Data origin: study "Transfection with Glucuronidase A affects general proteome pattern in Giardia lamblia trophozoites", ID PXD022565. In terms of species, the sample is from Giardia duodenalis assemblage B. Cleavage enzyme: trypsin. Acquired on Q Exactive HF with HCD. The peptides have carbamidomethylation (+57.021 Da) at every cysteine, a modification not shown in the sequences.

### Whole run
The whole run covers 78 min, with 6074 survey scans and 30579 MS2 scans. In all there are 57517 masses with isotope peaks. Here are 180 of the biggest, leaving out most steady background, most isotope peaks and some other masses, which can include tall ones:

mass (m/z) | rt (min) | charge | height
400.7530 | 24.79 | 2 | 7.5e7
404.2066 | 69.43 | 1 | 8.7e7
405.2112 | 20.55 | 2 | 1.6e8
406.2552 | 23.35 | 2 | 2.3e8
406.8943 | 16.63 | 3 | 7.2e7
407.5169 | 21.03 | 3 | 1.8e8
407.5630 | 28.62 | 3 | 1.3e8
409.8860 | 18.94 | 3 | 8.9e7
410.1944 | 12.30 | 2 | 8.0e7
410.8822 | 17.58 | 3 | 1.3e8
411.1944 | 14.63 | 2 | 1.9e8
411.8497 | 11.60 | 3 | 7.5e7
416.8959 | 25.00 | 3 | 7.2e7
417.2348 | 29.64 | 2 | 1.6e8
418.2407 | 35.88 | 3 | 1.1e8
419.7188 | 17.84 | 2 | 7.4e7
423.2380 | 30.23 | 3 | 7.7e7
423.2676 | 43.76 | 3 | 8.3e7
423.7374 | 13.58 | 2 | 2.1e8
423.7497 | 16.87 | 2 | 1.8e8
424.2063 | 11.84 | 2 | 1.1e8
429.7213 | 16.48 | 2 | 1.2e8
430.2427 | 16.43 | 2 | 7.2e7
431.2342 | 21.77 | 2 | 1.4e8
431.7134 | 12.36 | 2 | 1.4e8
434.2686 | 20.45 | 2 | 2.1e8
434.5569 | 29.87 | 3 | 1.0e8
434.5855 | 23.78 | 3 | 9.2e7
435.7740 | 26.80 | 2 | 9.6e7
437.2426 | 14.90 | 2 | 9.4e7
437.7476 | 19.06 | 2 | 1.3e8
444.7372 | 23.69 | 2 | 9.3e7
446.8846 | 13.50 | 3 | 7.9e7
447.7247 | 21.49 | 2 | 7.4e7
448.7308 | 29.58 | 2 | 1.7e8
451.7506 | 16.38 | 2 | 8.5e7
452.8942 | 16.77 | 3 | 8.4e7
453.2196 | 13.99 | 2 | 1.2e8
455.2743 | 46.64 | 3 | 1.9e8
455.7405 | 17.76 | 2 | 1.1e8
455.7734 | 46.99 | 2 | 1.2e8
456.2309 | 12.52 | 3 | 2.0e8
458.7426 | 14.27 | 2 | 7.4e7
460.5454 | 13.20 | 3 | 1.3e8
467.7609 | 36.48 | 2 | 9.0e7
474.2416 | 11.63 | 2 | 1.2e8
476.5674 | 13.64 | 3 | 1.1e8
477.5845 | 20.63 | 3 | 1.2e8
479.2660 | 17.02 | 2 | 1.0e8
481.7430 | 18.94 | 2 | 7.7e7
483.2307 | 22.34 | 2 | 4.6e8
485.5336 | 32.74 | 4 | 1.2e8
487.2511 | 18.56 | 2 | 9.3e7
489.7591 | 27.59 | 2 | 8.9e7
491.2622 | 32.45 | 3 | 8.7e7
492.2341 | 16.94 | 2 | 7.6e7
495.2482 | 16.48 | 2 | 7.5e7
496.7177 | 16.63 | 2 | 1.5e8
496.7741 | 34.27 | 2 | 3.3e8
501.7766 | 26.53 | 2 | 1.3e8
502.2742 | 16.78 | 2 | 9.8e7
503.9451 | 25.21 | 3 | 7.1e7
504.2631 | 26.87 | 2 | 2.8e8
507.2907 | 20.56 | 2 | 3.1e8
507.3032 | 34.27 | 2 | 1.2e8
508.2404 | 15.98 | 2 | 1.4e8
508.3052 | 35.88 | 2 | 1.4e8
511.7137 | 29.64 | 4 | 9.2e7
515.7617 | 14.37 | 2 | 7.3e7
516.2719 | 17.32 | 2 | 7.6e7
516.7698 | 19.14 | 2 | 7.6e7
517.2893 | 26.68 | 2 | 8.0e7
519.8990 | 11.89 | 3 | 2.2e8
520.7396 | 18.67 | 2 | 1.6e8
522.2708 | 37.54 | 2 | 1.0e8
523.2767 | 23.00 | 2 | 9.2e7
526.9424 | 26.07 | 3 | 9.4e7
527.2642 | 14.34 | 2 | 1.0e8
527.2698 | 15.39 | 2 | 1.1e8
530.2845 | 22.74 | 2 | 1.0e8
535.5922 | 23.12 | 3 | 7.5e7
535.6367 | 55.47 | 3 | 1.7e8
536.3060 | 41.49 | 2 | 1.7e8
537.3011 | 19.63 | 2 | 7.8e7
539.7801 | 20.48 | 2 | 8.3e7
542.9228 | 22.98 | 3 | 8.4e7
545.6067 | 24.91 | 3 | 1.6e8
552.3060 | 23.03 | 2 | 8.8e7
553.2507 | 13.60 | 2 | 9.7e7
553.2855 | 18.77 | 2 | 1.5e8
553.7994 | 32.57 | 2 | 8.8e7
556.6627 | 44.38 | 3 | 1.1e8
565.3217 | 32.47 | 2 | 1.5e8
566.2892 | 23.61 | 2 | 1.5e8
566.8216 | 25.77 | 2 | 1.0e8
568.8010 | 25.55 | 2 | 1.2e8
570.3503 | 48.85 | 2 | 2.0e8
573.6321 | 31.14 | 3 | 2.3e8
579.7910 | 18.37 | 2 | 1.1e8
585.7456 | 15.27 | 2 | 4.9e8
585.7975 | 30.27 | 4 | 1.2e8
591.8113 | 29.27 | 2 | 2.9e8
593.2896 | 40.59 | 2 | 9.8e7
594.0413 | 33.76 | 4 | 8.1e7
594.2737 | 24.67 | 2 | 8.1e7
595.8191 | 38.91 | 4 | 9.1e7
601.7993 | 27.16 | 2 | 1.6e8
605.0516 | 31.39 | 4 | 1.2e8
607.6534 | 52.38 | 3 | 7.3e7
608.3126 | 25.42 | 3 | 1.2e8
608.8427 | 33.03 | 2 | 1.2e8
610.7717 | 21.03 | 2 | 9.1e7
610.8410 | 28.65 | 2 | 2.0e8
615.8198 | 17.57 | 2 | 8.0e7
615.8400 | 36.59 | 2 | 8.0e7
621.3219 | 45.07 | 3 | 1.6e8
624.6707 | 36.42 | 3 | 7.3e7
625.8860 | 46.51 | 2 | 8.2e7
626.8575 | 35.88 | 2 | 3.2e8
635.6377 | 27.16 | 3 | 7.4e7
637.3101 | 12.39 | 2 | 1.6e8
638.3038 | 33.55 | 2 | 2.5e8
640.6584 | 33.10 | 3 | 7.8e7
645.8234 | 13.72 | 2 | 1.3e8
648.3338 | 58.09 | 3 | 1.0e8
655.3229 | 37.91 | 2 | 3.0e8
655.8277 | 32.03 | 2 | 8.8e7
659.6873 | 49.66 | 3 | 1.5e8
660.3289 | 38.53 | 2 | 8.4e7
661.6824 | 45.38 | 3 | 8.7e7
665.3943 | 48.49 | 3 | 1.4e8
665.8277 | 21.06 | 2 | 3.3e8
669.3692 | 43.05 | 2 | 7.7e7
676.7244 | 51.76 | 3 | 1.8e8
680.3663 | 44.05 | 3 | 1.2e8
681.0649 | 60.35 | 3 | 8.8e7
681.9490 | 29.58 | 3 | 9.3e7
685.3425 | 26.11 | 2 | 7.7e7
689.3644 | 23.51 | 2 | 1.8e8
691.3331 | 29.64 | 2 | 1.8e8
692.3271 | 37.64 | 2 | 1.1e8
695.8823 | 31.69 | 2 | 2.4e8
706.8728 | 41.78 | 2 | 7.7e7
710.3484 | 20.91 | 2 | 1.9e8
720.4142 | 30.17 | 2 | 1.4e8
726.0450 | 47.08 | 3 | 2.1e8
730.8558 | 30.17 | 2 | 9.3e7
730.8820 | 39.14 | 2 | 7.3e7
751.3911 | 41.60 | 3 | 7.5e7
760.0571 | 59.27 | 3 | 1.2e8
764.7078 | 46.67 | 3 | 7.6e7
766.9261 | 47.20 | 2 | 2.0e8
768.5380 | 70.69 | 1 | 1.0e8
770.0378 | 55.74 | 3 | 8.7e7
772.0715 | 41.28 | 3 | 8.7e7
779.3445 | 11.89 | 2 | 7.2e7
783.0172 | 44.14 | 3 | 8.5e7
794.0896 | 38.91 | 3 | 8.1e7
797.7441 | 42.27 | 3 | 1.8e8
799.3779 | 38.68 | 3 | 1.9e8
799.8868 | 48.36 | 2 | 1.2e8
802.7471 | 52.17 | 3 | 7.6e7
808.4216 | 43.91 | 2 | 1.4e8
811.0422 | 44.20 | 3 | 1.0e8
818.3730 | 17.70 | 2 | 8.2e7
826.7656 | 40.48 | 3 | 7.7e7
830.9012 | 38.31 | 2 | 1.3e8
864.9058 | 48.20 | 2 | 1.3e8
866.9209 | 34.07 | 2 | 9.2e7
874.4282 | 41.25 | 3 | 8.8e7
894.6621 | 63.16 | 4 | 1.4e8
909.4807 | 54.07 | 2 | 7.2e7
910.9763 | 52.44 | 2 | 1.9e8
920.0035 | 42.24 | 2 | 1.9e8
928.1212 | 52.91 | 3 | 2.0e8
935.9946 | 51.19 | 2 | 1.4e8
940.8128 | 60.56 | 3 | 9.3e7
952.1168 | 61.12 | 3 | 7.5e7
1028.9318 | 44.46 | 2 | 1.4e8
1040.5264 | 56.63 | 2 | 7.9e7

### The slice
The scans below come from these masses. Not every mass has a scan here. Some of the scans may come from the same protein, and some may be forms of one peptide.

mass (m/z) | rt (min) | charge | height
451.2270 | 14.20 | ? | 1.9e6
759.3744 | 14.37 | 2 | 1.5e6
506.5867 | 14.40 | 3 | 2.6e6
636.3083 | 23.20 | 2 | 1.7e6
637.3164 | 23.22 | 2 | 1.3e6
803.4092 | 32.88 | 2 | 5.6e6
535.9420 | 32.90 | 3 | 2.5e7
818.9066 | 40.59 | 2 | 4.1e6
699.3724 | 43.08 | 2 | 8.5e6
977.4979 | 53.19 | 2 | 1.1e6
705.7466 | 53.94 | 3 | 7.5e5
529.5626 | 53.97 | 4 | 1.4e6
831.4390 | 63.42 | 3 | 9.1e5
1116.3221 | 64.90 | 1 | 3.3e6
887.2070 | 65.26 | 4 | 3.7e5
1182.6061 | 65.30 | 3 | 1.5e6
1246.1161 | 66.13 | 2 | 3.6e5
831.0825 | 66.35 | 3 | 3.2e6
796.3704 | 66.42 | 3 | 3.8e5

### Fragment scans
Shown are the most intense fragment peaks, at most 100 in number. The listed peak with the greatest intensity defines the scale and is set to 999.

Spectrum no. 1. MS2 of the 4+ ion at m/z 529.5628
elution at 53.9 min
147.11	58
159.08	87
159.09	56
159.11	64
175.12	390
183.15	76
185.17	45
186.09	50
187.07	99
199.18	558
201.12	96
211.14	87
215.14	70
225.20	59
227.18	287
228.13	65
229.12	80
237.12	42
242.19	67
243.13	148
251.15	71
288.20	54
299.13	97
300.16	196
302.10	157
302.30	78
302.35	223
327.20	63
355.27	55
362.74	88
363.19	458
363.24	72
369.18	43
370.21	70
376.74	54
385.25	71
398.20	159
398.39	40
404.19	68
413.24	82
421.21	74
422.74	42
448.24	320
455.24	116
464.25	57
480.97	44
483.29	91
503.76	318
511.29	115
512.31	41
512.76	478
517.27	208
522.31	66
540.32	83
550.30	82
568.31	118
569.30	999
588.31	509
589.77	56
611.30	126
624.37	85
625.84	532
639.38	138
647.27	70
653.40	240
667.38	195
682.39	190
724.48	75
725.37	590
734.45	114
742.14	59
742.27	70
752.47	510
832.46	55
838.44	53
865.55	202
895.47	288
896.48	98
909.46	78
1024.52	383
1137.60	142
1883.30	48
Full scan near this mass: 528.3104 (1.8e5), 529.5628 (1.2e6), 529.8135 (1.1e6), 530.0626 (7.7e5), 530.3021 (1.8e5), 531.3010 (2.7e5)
First choice: LKLPSGGVLIIEGIHALNDR
Conf.: near certain
Assignments: {"int. EG-CO": 159.08, "y1": 175.12, "int. LP-CO": 183.15, "int. EG": 187.07, "int. LI-CO": 199.18, "int. LP": 211.14, "int. IE-CO": 215.14, "int. LI": 227.18, "int. LN": 228.13, "b2": 242.19, "int. IE": 243.13, "int. IH": 251.15, "int. PSGG": 299.13, "int. IEG": 300.16, "b7^2": 327.20, "b3": 355.27, "y6^2": 363.19, "b8^2": 376.74, "int. PSGGV": 398.20, "y3": 404.19, "y8^2": 448.24, "y9-H2O^2": 503.76, "int. PSGGVL": 511.29, "y9^2": 512.76, "y4": 517.27, "y10^2": 569.30, "y5": 588.31, "y11^2": 625.84, "b7": 653.40, "y12^2": 682.39, "y6": 725.37, "b8-H2O": 734.45, "b8": 752.47, "y16^2": 832.46, "y7": 838.44, "b9": 865.55, "y8": 895.47, "y9": 1024.52, "y10": 1137.60}

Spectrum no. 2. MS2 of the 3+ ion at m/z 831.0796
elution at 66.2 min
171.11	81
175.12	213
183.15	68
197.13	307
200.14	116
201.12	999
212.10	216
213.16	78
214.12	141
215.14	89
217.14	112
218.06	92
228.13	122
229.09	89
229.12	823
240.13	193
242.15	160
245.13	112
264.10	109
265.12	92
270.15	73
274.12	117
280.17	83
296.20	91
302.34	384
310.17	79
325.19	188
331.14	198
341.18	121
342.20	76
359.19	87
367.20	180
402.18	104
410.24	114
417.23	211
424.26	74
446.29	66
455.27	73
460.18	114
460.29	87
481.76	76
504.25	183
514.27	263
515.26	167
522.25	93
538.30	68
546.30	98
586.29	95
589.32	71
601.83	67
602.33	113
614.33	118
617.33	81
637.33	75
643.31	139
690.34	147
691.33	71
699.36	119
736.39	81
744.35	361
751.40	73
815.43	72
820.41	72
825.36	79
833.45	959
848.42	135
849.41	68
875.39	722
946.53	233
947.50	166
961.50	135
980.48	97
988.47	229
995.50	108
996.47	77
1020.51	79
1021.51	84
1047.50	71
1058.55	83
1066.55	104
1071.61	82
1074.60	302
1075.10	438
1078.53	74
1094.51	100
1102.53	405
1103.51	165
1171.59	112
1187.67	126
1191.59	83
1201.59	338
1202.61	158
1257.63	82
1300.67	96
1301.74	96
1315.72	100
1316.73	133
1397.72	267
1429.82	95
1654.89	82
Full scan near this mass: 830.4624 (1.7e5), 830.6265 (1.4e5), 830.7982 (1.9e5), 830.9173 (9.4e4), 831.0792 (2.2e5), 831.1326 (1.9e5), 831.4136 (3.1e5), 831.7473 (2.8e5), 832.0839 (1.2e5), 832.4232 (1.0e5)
First choice: ASVTYICGLEPVVNIMTEFGYK
Conf.: near certain
Assignments: {"b3-H2O": 240.13, "int. PVV": 296.20, "y2": 310.17, "int. ICG": 331.14, "b4-H2O": 341.18, "b4": 359.19, "y3": 367.20, "int. PVVN": 410.24, "int. CGLE": 460.18, "b5-H2O": 504.25, "y4": 514.27, "b5": 522.25, "b6-H2O": 617.33, "y5": 643.31, "y12-H2O^2": 690.34, "y12^2": 699.36, "y6": 744.35, "y7": 875.39, "y8": 988.47, "b10": 1094.51, "y9": 1102.53, "b11": 1191.59, "y10": 1201.59, "y11": 1300.67, "y12": 1397.72}

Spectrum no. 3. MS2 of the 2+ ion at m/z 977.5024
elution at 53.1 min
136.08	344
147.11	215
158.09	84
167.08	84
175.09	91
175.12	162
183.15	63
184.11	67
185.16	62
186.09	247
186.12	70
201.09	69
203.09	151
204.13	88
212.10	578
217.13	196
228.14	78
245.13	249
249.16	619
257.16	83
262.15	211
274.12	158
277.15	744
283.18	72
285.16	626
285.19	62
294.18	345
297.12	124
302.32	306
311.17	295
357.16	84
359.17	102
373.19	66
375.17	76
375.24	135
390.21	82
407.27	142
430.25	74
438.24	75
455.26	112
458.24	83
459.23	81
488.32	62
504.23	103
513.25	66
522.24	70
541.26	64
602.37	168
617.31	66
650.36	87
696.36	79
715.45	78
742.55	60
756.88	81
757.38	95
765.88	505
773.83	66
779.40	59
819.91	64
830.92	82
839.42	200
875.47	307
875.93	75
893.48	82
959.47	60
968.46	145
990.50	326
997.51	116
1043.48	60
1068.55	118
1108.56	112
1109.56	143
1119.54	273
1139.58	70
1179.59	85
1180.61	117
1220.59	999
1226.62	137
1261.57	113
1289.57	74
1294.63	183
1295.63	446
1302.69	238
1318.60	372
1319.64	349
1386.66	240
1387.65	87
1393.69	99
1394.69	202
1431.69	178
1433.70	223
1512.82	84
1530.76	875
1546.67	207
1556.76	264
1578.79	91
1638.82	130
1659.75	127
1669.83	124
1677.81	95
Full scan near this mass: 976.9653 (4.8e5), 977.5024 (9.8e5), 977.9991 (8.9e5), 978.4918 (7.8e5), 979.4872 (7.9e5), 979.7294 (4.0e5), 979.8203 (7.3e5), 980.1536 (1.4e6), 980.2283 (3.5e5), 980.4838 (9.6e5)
First choice: NAVIGICSAASTLSEYIGK
Conf.: near certain
Assignments: {"Imm-Y": 136.08, "y1": 147.11, "a2": 158.09, "b2": 186.09, "y2-H2O": 186.12, "y2": 204.13, "a3": 257.16, "b3": 285.16, "b5-NH3": 438.24, "b5": 455.26, "y6": 696.36, "y9": 997.51, "y10": 1068.55, "y11": 1139.58, "y12": 1226.62, "y13": 1386.66, "y15": 1556.76, "y16": 1669.83}

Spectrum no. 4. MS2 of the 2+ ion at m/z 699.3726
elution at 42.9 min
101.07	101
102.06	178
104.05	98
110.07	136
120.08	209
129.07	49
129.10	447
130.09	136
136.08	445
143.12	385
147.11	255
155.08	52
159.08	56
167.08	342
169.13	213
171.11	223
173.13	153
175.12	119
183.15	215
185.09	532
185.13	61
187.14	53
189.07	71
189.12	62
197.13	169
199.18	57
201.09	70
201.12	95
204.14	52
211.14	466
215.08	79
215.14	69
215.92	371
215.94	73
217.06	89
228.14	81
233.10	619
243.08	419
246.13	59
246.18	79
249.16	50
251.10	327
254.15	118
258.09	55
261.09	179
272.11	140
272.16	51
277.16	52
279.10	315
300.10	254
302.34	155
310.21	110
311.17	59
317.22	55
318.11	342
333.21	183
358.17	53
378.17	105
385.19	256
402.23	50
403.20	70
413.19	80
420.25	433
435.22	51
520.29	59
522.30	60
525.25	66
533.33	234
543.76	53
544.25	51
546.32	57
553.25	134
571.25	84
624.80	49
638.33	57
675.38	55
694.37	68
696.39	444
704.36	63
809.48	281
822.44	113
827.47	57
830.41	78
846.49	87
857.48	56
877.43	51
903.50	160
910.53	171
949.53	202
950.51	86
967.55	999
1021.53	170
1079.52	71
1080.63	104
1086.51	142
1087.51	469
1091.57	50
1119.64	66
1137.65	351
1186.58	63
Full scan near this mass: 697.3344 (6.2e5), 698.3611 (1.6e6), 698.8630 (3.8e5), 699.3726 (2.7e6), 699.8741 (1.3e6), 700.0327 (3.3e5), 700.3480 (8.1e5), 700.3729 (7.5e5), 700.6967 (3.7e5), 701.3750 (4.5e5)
First choice: EMGLGTLYISSVK
Conf.: near certain
Assignments: {"a1": 102.06, "Imm-M": 104.05, "y1-H2O": 129.10, "y1-NH3": 130.09, "Imm-Y": 136.08, "int. GL-CO": 143.12, "y1": 147.11, "int. GT": 159.08, "int. GL": 171.11, "int. IS-CO": 173.13, "int. TL-CO": 187.14, "int. MG": 189.07, "int. TL-H2O": 197.13, "int. IS": 201.12, "int. TL": 215.14, "int. GLG": 228.14, "a2": 233.10, "b2-H2O": 243.08, "y2": 246.18, "int. LY-CO": 249.16, "int. LGT-H2O": 254.15, "b2": 261.09, "int. LGT": 272.16, "int. LY": 277.16, "b3-H2O": 300.10, "b3": 318.11, "y3": 333.21, "y4-H2O": 402.23, "b4-H2O": 413.19, "y4": 420.25, "int. GTLY": 435.22, "y5": 533.33, "b6-H2O": 571.25, "y6": 696.39, "y7": 809.48, "y9-H2O": 949.53, "y9": 967.55, "y10": 1080.63, "y11-H2O": 1119.64, "y11": 1137.65}
Probably co-isolated: DYVAQFEASALGK, charge 2, m/z 699.85; its peaks: y2 204.14, b2 279.10, y3 317.22, b3 378.17, y6 546.32, y8 822.44, y10 1021.53

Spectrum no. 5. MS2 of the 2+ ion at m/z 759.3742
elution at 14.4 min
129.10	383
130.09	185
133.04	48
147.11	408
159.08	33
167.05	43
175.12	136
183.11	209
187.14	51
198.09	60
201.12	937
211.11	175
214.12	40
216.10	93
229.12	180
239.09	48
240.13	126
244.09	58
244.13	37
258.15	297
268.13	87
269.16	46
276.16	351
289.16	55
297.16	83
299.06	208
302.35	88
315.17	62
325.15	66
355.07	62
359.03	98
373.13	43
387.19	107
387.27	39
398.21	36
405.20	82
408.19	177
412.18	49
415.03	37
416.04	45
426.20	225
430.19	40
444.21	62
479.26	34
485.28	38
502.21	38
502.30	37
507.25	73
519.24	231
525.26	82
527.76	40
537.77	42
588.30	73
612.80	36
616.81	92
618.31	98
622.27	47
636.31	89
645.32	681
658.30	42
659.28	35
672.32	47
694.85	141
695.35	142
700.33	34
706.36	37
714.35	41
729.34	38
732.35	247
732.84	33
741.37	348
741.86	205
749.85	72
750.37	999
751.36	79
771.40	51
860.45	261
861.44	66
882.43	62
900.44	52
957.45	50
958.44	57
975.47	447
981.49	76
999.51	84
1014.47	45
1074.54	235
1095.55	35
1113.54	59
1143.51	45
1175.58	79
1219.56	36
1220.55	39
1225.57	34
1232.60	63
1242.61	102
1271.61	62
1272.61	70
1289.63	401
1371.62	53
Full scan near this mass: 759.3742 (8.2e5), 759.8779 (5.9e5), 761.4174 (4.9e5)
First choice: EVGGTVDKNVNEEK
Conf.: near certain
Assignments: {"y1-H2O": 129.10, "y1-NH3": 130.09, "y1": 147.11, "int. GT": 159.08, "int. GGT-H2O": 198.09, "a2": 201.12, "b2-H2O": 211.11, "int. NV": 214.12, "int. GGT": 216.10, "b2": 229.12, "int. NE": 244.09, "int. DK": 244.13, "a3": 258.15, "b3-H2O": 268.13, "y2": 276.16, "int. VGGT": 315.17, "b4-H2O": 325.15, "int. NEE": 373.13, "y3-H2O": 387.19, "y3": 405.20, "b5-H2O": 426.20, "b5": 444.21, "y4-NH3": 502.21, "y4": 519.24, "b6-H2O": 525.26, "y9^2": 537.77, "y10^2": 588.30, "b12-H2O^2": 612.80, "y11^2": 616.81, "y5": 618.31, "y12-H2O^2": 636.31, "y12^2": 645.32, "b7": 658.30, "y13^2": 694.85, "y13^2 M+1": 695.35, "y6-H2O": 714.35, "y6": 732.35, "precursor-H2O^2": 750.37, "y7": 860.45, "b9-H2O": 882.43, "b9": 900.44, "y8-NH3": 958.44, "y8": 975.47, "b10-H2O": 981.49, "b10": 999.51, "y9": 1074.54, "b11-H2O": 1095.55, "b11": 1113.54, "y10": 1175.58, "b12-NH3": 1225.57, "y11": 1232.60, "b12": 1242.61, "y12-H2O": 1271.61, "y12-NH3": 1272.61, "y12": 1289.63, "b13": 1371.62}

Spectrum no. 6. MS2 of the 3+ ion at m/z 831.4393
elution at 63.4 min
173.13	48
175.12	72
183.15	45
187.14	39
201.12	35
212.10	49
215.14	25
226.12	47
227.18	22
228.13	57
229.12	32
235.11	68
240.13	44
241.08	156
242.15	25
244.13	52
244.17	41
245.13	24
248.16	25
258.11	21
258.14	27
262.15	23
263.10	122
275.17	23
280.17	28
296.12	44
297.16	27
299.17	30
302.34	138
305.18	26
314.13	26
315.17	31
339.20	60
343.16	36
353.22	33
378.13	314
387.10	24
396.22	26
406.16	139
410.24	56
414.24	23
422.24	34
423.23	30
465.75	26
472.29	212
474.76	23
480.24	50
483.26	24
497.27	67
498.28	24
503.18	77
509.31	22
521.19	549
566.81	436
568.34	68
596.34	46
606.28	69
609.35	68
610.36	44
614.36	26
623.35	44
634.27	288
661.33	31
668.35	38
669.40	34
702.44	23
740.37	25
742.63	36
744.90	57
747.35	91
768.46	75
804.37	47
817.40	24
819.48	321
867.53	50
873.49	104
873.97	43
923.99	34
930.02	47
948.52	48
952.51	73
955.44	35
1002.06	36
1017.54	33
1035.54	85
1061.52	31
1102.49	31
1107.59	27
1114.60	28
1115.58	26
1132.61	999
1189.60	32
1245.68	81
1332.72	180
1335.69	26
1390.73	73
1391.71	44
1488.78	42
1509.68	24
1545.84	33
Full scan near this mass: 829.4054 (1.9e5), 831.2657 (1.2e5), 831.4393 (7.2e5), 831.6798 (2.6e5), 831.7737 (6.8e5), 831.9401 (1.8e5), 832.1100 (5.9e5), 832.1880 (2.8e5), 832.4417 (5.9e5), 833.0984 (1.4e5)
First choice: [Acetyl]-TDFDILGSLGVSIPSEPIHPISR
Conf.: near certain
Assignments: {"int. SL-CO": 173.13, "y1": 175.12, "int. SL": 201.12, "int. GVS-H2O": 226.12, "int. IL": 227.18, "y4-NH3^2": 228.13, "int. DI": 229.12, "int. DF-CO": 235.11, "int. LGS-H2O": 240.13, "b2-H2O": 241.08, "int. GVS": 244.13, "int. LGS": 258.14, "y2": 262.15, "int. DF": 263.10, "int. PSE-H2O": 296.12, "y5^2": 305.18, "int. PSE": 314.13, "int. GSLG": 315.17, "int. DFD": 378.13, "b3": 406.16, "y7^2": 410.24, "y4": 472.29, "y8^2": 474.76, "b4-H2O": 503.18, "b4": 521.19, "y10^2": 566.81, "a5": 606.28, "y5": 609.35, "y11^2": 623.35, "b5": 634.27, "int. PSEPIH": 661.33, "y14^2": 744.90, "b6": 747.35, "b7": 804.37, "y7": 819.48, "y17^2": 873.49, "y18^2": 930.02, "y8": 948.52, "y9-H2O": 1017.54, "b10": 1061.52, "y10-H2O": 1114.60, "y10-NH3": 1115.58, "y10": 1132.61, "y11": 1245.68, "y12": 1332.72}

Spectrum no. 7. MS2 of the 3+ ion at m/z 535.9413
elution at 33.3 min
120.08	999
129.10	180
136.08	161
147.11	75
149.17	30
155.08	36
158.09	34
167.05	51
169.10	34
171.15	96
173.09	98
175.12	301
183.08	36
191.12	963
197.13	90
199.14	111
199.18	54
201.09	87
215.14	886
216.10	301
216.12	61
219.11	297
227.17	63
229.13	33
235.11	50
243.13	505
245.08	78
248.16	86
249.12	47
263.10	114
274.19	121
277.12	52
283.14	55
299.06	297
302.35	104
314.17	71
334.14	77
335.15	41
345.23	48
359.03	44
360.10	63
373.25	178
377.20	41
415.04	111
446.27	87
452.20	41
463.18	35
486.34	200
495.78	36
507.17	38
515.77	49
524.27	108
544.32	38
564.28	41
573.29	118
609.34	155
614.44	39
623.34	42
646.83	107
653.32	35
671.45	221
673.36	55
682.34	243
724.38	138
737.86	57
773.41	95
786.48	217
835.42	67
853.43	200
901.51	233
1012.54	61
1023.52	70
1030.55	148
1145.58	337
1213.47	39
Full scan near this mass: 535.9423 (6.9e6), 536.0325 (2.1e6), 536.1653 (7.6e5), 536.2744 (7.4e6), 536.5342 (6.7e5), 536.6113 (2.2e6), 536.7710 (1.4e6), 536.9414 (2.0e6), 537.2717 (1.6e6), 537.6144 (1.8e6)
First choice: LEAFDEDDGKIVVR
Conf.: near certain
Assignments: {"Imm-F": 120.08, "y1-NH3": 158.09, "int. VV-CO": 171.15, "int. EA-CO": 173.09, "y1": 175.12, "int. EA-H2O": 183.08, "int. AF-CO": 191.12, "int. VV": 199.14, "int. EA": 201.09, "a2": 215.14, "int. AF": 219.11, "int. FD-CO": 235.11, "b2": 243.13, "int. DE": 245.08, "int. FD": 263.10, "y2": 274.19, "b3": 314.17, "int. AFD": 334.14, "int. DED": 360.10, "y3": 373.25, "int. EAFD": 463.18, "y4": 486.34, "int. FDED": 507.17, "y9^2": 515.77, "y10-H2O^2": 564.28, "y10^2": 573.29, "y11^2": 646.83, "y6": 671.45, "y12^2": 682.34, "y13-H2O^2": 737.86, "y7": 786.48, "y8": 901.51, "y9-H2O": 1012.54, "y9": 1030.55, "y10": 1145.58}

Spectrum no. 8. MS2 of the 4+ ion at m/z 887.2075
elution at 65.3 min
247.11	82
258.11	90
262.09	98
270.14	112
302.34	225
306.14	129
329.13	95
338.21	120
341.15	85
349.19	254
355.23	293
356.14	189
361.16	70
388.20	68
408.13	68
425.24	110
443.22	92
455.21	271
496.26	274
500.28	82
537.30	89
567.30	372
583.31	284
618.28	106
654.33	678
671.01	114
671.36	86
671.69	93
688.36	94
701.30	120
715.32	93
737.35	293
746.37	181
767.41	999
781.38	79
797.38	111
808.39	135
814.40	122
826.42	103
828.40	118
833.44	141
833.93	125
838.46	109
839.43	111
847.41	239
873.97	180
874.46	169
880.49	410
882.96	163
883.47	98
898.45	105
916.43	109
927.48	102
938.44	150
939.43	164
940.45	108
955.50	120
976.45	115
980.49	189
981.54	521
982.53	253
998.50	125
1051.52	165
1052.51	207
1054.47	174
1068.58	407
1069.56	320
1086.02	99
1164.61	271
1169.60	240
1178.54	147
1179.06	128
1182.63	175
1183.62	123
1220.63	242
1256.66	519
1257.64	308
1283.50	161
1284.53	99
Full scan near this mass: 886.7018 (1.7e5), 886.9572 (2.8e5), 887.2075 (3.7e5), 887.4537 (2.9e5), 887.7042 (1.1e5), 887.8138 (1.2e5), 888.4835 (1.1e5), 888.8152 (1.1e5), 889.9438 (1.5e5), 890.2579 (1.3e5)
First choice: QLLSEQDLAALKPEEVYTCVSTSTILSAFMAK at M+2
Conf.: near certain
Assignments: {"int. EQ": 258.11, "int. TC": 262.09, "int. SAF": 306.14, "b3-NH3": 338.21, "y3": 349.19, "b3": 355.23, "int. PEE": 356.14, "int. TCV": 361.16, "b4-NH3": 425.24, "int. PEEV": 455.21, "y4": 496.26, "y5": 567.30, "int. PEEVY": 618.28, "y6": 654.33, "y7": 767.41, "b7-NH3": 797.38, "b7": 814.40, "y30^4": 826.42, "b15^2": 833.44, "b16-H2O^2": 873.97, "b16-NH3^2": 874.46, "y8": 880.49, "b16^2": 882.96, "b8": 927.48, "b17-H2O^2": 955.50, "b9-H2O": 980.49, "y9": 981.54, "b9": 998.50, "b10-H2O": 1051.52, "b10-NH3": 1052.51, "y10": 1068.58, "b10": 1069.56, "b19-H2O^2": 1086.02, "b11-H2O": 1164.61, "y11": 1169.60, "b11": 1182.63, "y12": 1256.66}

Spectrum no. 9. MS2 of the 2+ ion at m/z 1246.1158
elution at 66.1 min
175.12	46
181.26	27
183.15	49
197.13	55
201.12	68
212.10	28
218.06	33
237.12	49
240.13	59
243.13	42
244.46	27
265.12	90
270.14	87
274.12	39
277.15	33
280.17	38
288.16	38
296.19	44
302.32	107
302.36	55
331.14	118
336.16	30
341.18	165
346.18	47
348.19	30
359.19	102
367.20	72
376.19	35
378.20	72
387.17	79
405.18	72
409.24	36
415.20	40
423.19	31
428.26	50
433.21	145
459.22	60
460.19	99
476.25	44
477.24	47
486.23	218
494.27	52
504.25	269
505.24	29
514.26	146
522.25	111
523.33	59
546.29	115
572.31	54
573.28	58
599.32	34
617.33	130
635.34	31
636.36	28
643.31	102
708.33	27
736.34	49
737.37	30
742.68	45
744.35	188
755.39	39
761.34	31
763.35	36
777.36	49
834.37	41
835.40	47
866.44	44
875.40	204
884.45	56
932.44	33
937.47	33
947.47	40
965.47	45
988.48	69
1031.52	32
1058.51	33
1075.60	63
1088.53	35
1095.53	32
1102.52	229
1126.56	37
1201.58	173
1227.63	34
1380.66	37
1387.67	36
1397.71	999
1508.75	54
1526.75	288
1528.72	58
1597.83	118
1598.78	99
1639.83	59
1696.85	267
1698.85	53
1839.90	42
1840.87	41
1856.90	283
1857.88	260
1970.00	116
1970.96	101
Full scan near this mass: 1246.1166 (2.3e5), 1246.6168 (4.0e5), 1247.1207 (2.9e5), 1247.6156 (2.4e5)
Same neutral mass as scan 2, in a different charge state and at about the same time. Recurring here: that scan's y4, y5, y6, y7, y8, y9, y10 and y12.
First choice: ASVTYICGLEPVVNIMTEFGYK
Conf.: near certain
Assignments: {"int. PV": 197.13, "int. VT": 201.12, "int. CG": 218.06, "int. TY-CO": 237.12, "b3-H2O": 240.13, "int. LE": 243.13, "int. TY": 265.12, "int. SVT-H2O": 270.14, "int. IC": 274.12, "int. YI": 277.15, "int. SVT": 288.16, "int. PVV": 296.19, "int. ICG": 331.14, "b4-H2O": 341.18, "b4": 359.19, "y3": 367.20, "int. TYI": 378.20, "int. CGLE": 460.19, "b5-H2O": 504.25, "y4": 514.26, "b5": 522.25, "b6-H2O": 617.33, "b6": 635.34, "y5": 643.31, "y6": 744.35, "b7-H2O": 777.36, "b8-H2O": 834.37, "y7": 875.40, "b9-H2O": 947.47, "b9": 965.47, "y8": 988.48, "y18-NH3^2": 1058.51, "y9": 1102.52, "y10": 1201.58, "y12-NH3": 1380.66, "y12": 1397.71, "y13-H2O": 1508.75, "y13": 1526.75, "y14": 1639.83, "y15": 1696.85, "y16": 1856.90}

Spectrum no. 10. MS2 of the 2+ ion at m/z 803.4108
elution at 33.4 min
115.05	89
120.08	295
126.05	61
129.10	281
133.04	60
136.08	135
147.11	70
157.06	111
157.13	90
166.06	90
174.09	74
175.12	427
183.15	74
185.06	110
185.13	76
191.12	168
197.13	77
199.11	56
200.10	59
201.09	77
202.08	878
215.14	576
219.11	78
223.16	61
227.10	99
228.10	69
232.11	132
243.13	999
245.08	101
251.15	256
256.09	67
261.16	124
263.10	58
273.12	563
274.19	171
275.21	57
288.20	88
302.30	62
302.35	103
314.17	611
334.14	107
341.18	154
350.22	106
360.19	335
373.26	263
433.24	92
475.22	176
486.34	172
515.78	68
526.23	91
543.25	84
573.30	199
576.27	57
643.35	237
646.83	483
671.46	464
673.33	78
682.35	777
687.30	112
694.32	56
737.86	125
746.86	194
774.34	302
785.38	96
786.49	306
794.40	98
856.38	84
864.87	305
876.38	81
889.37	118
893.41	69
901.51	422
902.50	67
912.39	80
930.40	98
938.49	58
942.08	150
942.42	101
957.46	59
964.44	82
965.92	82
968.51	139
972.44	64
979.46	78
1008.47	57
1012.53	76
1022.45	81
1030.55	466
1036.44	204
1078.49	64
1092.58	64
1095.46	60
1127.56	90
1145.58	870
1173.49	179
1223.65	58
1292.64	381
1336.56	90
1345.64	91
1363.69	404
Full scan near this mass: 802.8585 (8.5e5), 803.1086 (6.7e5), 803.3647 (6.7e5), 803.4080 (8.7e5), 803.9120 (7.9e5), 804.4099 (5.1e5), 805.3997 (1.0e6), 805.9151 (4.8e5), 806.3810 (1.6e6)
Same neutral mass as scan 7, in a different charge state and at about the same time. Recurring here: that scan's y7, y8, y9, y9^2, y10, y10^2, y11^2 and y12^2.
First choice: LEAFDEDDGKIVVR
Conf.: near certain
Assignments: {"Imm-F": 120.08, "y1": 175.12, "int. AF-CO": 191.12, "int. EA": 201.09, "a2": 215.14, "int. AF": 219.11, "b2": 243.13, "int. DE": 245.08, "int. FD": 263.10, "y2": 274.19, "b3": 314.17, "int. AFD": 334.14, "y3": 373.26, "y4": 486.34, "y9^2": 515.78, "y10^2": 573.30, "b5": 576.27, "y11^2": 646.83, "y6": 671.46, "y12^2": 682.35, "b6-H2O": 687.30, "y13-H2O^2": 737.86, "y13^2": 746.86, "y7": 786.49, "precursor-H2O^2": 794.40, "y8": 901.51, "y9-H2O": 1012.53, "y9": 1030.55, "y10-H2O": 1127.56, "y10": 1145.58, "y11": 1292.64, "y12": 1363.69}
Probably co-isolated: SNALAQGEEHQLAMPGHTYHFDSPDDQGR, charge 4, m/z 802.86; its peaks: b2 202.08, b3 273.12, y4 475.22, y7 774.34, y8 889.37, y9 1036.44, y10 1173.49, y11 1336.56

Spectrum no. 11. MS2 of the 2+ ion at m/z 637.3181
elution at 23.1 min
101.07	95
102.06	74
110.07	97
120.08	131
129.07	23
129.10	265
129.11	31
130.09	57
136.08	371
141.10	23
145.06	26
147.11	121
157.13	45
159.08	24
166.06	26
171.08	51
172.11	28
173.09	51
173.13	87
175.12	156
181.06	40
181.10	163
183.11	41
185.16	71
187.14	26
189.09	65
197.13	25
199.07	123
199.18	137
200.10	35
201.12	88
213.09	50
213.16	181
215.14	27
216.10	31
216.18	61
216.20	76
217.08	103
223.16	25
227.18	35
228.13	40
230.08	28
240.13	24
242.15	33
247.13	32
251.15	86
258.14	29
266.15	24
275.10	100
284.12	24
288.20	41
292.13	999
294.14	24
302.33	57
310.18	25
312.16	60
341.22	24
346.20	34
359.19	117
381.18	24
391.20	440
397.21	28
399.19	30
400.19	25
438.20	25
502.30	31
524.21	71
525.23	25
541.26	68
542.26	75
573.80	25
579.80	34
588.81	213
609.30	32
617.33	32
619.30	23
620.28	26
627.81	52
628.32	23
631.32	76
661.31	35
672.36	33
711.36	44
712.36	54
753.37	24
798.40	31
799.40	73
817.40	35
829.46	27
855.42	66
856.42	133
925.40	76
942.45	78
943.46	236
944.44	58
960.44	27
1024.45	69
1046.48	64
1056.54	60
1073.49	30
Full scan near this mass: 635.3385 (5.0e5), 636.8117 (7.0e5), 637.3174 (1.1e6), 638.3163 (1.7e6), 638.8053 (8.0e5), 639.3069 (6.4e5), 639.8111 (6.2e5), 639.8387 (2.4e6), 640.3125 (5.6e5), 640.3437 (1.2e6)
First choice: ESLSGSGLGSSYK at M+2
Conf.: very likely
Assignments: {"a1": 102.06, "y1-H2O": 129.10, "y1-NH3": 130.09, "Imm-Y": 136.08, "y1": 147.11, "a2": 189.09, "b2-H2O": 199.07, "b2": 217.08, "int. GLG": 228.13, "int. LSG-H2O": 240.13, "int. LSG": 258.14, "y2": 310.18, "b3-H2O": 312.16, "y3": 397.21, "b4-H2O": 399.19, "y5": 541.26, "y5 M+1": 542.26, "y7": 711.36, "y7 M+1": 712.36, "y8": 798.40, "y8 M+1": 799.40, "y9": 855.42, "y9 M+1": 856.42, "y10": 942.45, "y10 M+1": 943.46}

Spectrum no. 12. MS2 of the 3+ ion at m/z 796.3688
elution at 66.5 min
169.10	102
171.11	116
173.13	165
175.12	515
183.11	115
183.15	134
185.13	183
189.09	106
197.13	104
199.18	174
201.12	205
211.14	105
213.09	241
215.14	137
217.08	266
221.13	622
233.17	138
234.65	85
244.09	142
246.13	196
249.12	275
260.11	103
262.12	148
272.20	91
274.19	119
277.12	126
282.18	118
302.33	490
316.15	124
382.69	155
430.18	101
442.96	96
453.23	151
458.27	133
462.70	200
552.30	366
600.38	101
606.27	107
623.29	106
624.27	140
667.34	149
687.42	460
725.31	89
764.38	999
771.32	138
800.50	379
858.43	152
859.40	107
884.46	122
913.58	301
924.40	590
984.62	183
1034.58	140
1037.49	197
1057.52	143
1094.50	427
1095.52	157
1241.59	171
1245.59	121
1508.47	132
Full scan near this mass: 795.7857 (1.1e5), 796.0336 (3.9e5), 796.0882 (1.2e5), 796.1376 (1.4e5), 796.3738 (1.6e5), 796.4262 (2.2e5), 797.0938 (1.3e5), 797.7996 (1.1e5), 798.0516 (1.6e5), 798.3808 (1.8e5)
First choice: TFETYFLENFGLCPDVFMR at M+1
Conf.: near certain
Assignments: {"int. GL": 171.11, "y1": 175.12, "int. PD": 213.09, "a2": 221.13, "int. EN": 244.09, "b2": 249.12, "int. NF": 262.12, "int. FE": 277.12, "y6^2": 382.69, "y3": 453.23, "y7^2": 462.70, "y4": 552.30, "b5-H2O": 624.27, "y5": 667.34, "y6": 764.38, "b6-H2O": 771.32, "y7": 924.40, "y8": 1037.49, "y9": 1094.50, "y10": 1241.59}

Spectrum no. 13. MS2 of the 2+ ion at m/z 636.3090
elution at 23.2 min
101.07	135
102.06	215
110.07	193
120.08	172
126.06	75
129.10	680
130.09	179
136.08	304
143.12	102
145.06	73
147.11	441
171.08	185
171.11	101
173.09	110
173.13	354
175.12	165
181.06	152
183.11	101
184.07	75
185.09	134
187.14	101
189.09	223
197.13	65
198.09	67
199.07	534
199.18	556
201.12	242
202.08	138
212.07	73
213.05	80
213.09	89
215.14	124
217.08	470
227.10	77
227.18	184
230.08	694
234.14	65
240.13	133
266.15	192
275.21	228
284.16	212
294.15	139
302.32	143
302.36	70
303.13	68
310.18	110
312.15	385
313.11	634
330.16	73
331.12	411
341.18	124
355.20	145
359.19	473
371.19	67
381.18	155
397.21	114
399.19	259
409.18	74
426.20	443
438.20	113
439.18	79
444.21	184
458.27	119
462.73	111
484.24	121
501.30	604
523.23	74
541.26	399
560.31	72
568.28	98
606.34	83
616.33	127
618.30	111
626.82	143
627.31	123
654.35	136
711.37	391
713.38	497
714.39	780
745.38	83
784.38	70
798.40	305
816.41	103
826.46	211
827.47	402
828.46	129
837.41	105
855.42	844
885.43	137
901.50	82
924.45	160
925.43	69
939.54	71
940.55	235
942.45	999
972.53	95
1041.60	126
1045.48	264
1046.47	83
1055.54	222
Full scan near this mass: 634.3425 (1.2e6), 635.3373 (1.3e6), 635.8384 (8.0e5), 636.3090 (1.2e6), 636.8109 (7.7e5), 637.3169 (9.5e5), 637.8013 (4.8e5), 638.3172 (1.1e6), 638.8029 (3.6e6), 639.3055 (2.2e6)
First choice: ESLSGSGLGSSYK
Conf.: near certain
Assignments: {"a1": 102.06, "y1-H2O": 129.10, "y1-NH3": 130.09, "Imm-Y": 136.08, "y1": 147.11, "int. GSG-H2O": 184.07, "a2": 189.09, "b2-H2O": 199.07, "int. GSG": 202.08, "b2": 217.08, "y2": 310.18, "b3-H2O": 312.15, "b3": 330.16, "y3": 397.21, "b4-H2O": 399.19, "y10-H2O^2": 462.73, "y4": 484.24, "y5": 541.26, "precursor-H2O^2": 627.31, "y6": 654.35, "y7": 711.37, "y8": 798.40, "y9-H2O": 837.41, "y9": 855.42, "y10-H2O": 924.45, "y10-NH3": 925.43, "y10": 942.45, "y11": 1055.54}

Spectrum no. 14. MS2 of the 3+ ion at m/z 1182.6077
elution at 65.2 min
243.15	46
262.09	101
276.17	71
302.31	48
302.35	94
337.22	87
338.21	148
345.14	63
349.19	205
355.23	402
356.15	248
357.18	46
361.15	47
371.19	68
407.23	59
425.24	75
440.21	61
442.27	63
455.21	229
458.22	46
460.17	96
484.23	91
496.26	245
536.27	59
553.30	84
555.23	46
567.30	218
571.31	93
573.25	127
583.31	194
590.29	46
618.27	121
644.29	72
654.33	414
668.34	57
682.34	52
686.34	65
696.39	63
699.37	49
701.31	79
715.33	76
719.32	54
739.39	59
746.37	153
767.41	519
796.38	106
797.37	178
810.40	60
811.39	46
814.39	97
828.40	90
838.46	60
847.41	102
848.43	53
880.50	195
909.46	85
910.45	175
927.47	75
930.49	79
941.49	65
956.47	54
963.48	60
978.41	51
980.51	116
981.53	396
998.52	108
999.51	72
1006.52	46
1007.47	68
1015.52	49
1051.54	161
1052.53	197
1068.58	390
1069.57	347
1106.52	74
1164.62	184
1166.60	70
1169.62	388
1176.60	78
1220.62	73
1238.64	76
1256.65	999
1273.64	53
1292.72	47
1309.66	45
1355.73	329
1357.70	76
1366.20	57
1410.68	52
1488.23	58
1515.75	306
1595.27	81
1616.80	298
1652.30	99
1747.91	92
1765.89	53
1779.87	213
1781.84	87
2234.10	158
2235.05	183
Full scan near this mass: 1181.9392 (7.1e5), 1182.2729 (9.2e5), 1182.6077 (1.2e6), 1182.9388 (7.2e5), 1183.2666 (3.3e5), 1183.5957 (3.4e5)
First choice: QLLSEQDLAALKPEEVYTCVSTSTILSAFMAK at M+2
Conf.: near certain
Assignments: {"int. TC": 262.09, "b3-H2O": 337.22, "b3-NH3": 338.21, "int. SEQ": 345.14, "y3": 349.19, "b3": 355.23, "int. PEE": 356.15, "int. TCV": 361.15, "int. DLAA": 371.19, "b4-NH3": 425.24, "b4": 442.27, "int. PEEV": 455.21, "int. LSEQ": 458.22, "int. SEQD": 460.17, "y4": 496.26, "b5-H2O": 553.30, "y5": 567.30, "b5": 571.31, "int. PEEVY": 618.27, "y6": 654.33, "b6-NH3": 682.34, "b6": 699.37, "int. PEEVYT": 719.32, "y7": 767.41, "b7-H2O": 796.38, "b7-NH3": 797.37, "b7": 814.39, "y8": 880.50, "b8-H2O": 909.46, "b8-NH3": 910.45, "b8": 927.47, "b9-H2O": 980.51, "b9": 998.52, "b18-NH3^2": 1006.52, "b10-H2O": 1051.54, "b10-NH3": 1052.53, "y10": 1068.58, "b10": 1069.57, "b11-H2O": 1164.62, "y11": 1169.62, "b22^2": 1238.64, "y12": 1256.65, "y23^2": 1273.64, "b12-H2O": 1292.72, "y13": 1355.73, "y14": 1515.75, "y29^2": 1595.27, "y15": 1616.80, "b16-NH3": 1747.91, "y16": 1779.87, "y20": 2234.10}

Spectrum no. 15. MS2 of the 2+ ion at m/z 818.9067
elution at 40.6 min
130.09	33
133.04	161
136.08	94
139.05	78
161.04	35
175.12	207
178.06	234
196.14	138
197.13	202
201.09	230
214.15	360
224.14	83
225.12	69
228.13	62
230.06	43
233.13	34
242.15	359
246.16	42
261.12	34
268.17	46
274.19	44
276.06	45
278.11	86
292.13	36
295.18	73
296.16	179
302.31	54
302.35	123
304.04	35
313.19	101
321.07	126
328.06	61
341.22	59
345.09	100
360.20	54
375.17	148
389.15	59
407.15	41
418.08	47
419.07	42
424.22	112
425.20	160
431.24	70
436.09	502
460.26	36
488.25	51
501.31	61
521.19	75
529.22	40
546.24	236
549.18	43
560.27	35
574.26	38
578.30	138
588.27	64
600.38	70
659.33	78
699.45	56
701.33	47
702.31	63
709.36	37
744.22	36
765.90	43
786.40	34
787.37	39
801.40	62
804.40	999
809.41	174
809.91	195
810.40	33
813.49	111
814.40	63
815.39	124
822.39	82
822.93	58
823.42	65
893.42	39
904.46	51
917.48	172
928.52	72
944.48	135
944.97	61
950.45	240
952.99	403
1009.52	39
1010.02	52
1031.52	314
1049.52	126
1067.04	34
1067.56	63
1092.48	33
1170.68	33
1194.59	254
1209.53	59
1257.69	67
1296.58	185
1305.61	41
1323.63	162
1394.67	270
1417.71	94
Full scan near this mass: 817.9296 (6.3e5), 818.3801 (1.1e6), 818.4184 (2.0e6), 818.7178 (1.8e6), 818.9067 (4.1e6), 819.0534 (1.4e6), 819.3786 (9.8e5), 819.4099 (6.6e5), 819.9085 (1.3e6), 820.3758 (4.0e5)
First choice: GALVSCVGAYLPNCR
Conf.: very likely
Assignments: {"Imm-C(cam)": 133.04, "Imm-Y": 136.08, "y1": 175.12, "a3": 214.15, "b3-H2O": 224.14, "int. VGA": 228.13, "b3": 242.15, "int. GAY": 292.13, "b4": 341.22, "int. YLPN": 488.25, "y4-NH3": 529.22, "y4": 546.24, "b6": 588.27, "y5": 659.33, "precursor-H2O^2": 809.91, "precursor-NH3^2": 810.40, "b9": 815.39, "y6": 822.39, "y7": 893.42, "y8": 950.45, "y9": 1049.52, "y10": 1209.53, "y11": 1296.58}
Probably co-isolated: QLAEYNLPEFANAR, charge 2, m/z 818.41; its peaks: y2 246.16, b3 313.19, y3 360.20, y4 431.24, y5 578.30, y7 804.40, y8 917.48, y9 1031.52, y10 1194.59, y11 1323.63, y12 1394.67

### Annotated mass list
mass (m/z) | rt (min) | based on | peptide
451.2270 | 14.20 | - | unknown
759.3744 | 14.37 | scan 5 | EVGGTVDKNVNEEK
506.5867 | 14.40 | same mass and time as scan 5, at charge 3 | EVGGTVDKNVNEEK
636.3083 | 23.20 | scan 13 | ESLSGSGLGSSYK
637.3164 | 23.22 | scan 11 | ESLSGSGLGSSYK at M+2
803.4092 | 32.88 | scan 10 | LEAFDEDDGKIVVR
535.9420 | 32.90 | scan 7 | LEAFDEDDGKIVVR
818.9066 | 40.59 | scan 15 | GALVSCVGAYLPNCR
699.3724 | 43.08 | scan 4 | EMGLGTLYISSVK
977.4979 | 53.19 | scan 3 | NAVIGICSAASTLSEYIGK
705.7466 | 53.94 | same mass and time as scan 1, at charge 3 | LKLPSGGVLIIEGIHALNDR
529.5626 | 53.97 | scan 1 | LKLPSGGVLIIEGIHALNDR
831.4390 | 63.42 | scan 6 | [Acetyl]-TDFDILGSLGVSIPSEPIHPISR
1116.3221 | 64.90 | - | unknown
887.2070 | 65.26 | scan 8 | QLLSEQDLAALKPEEVYTCVSTSTILSAFMAK at M+2
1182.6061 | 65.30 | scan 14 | QLLSEQDLAALKPEEVYTCVSTSTILSAFMAK at M+2
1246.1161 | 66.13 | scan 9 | ASVTYICGLEPVVNIMTEFGYK
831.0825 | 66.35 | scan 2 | ASVTYICGLEPVVNIMTEFGYK
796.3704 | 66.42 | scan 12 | TFETYFLENFGLCPDVFMR at M+1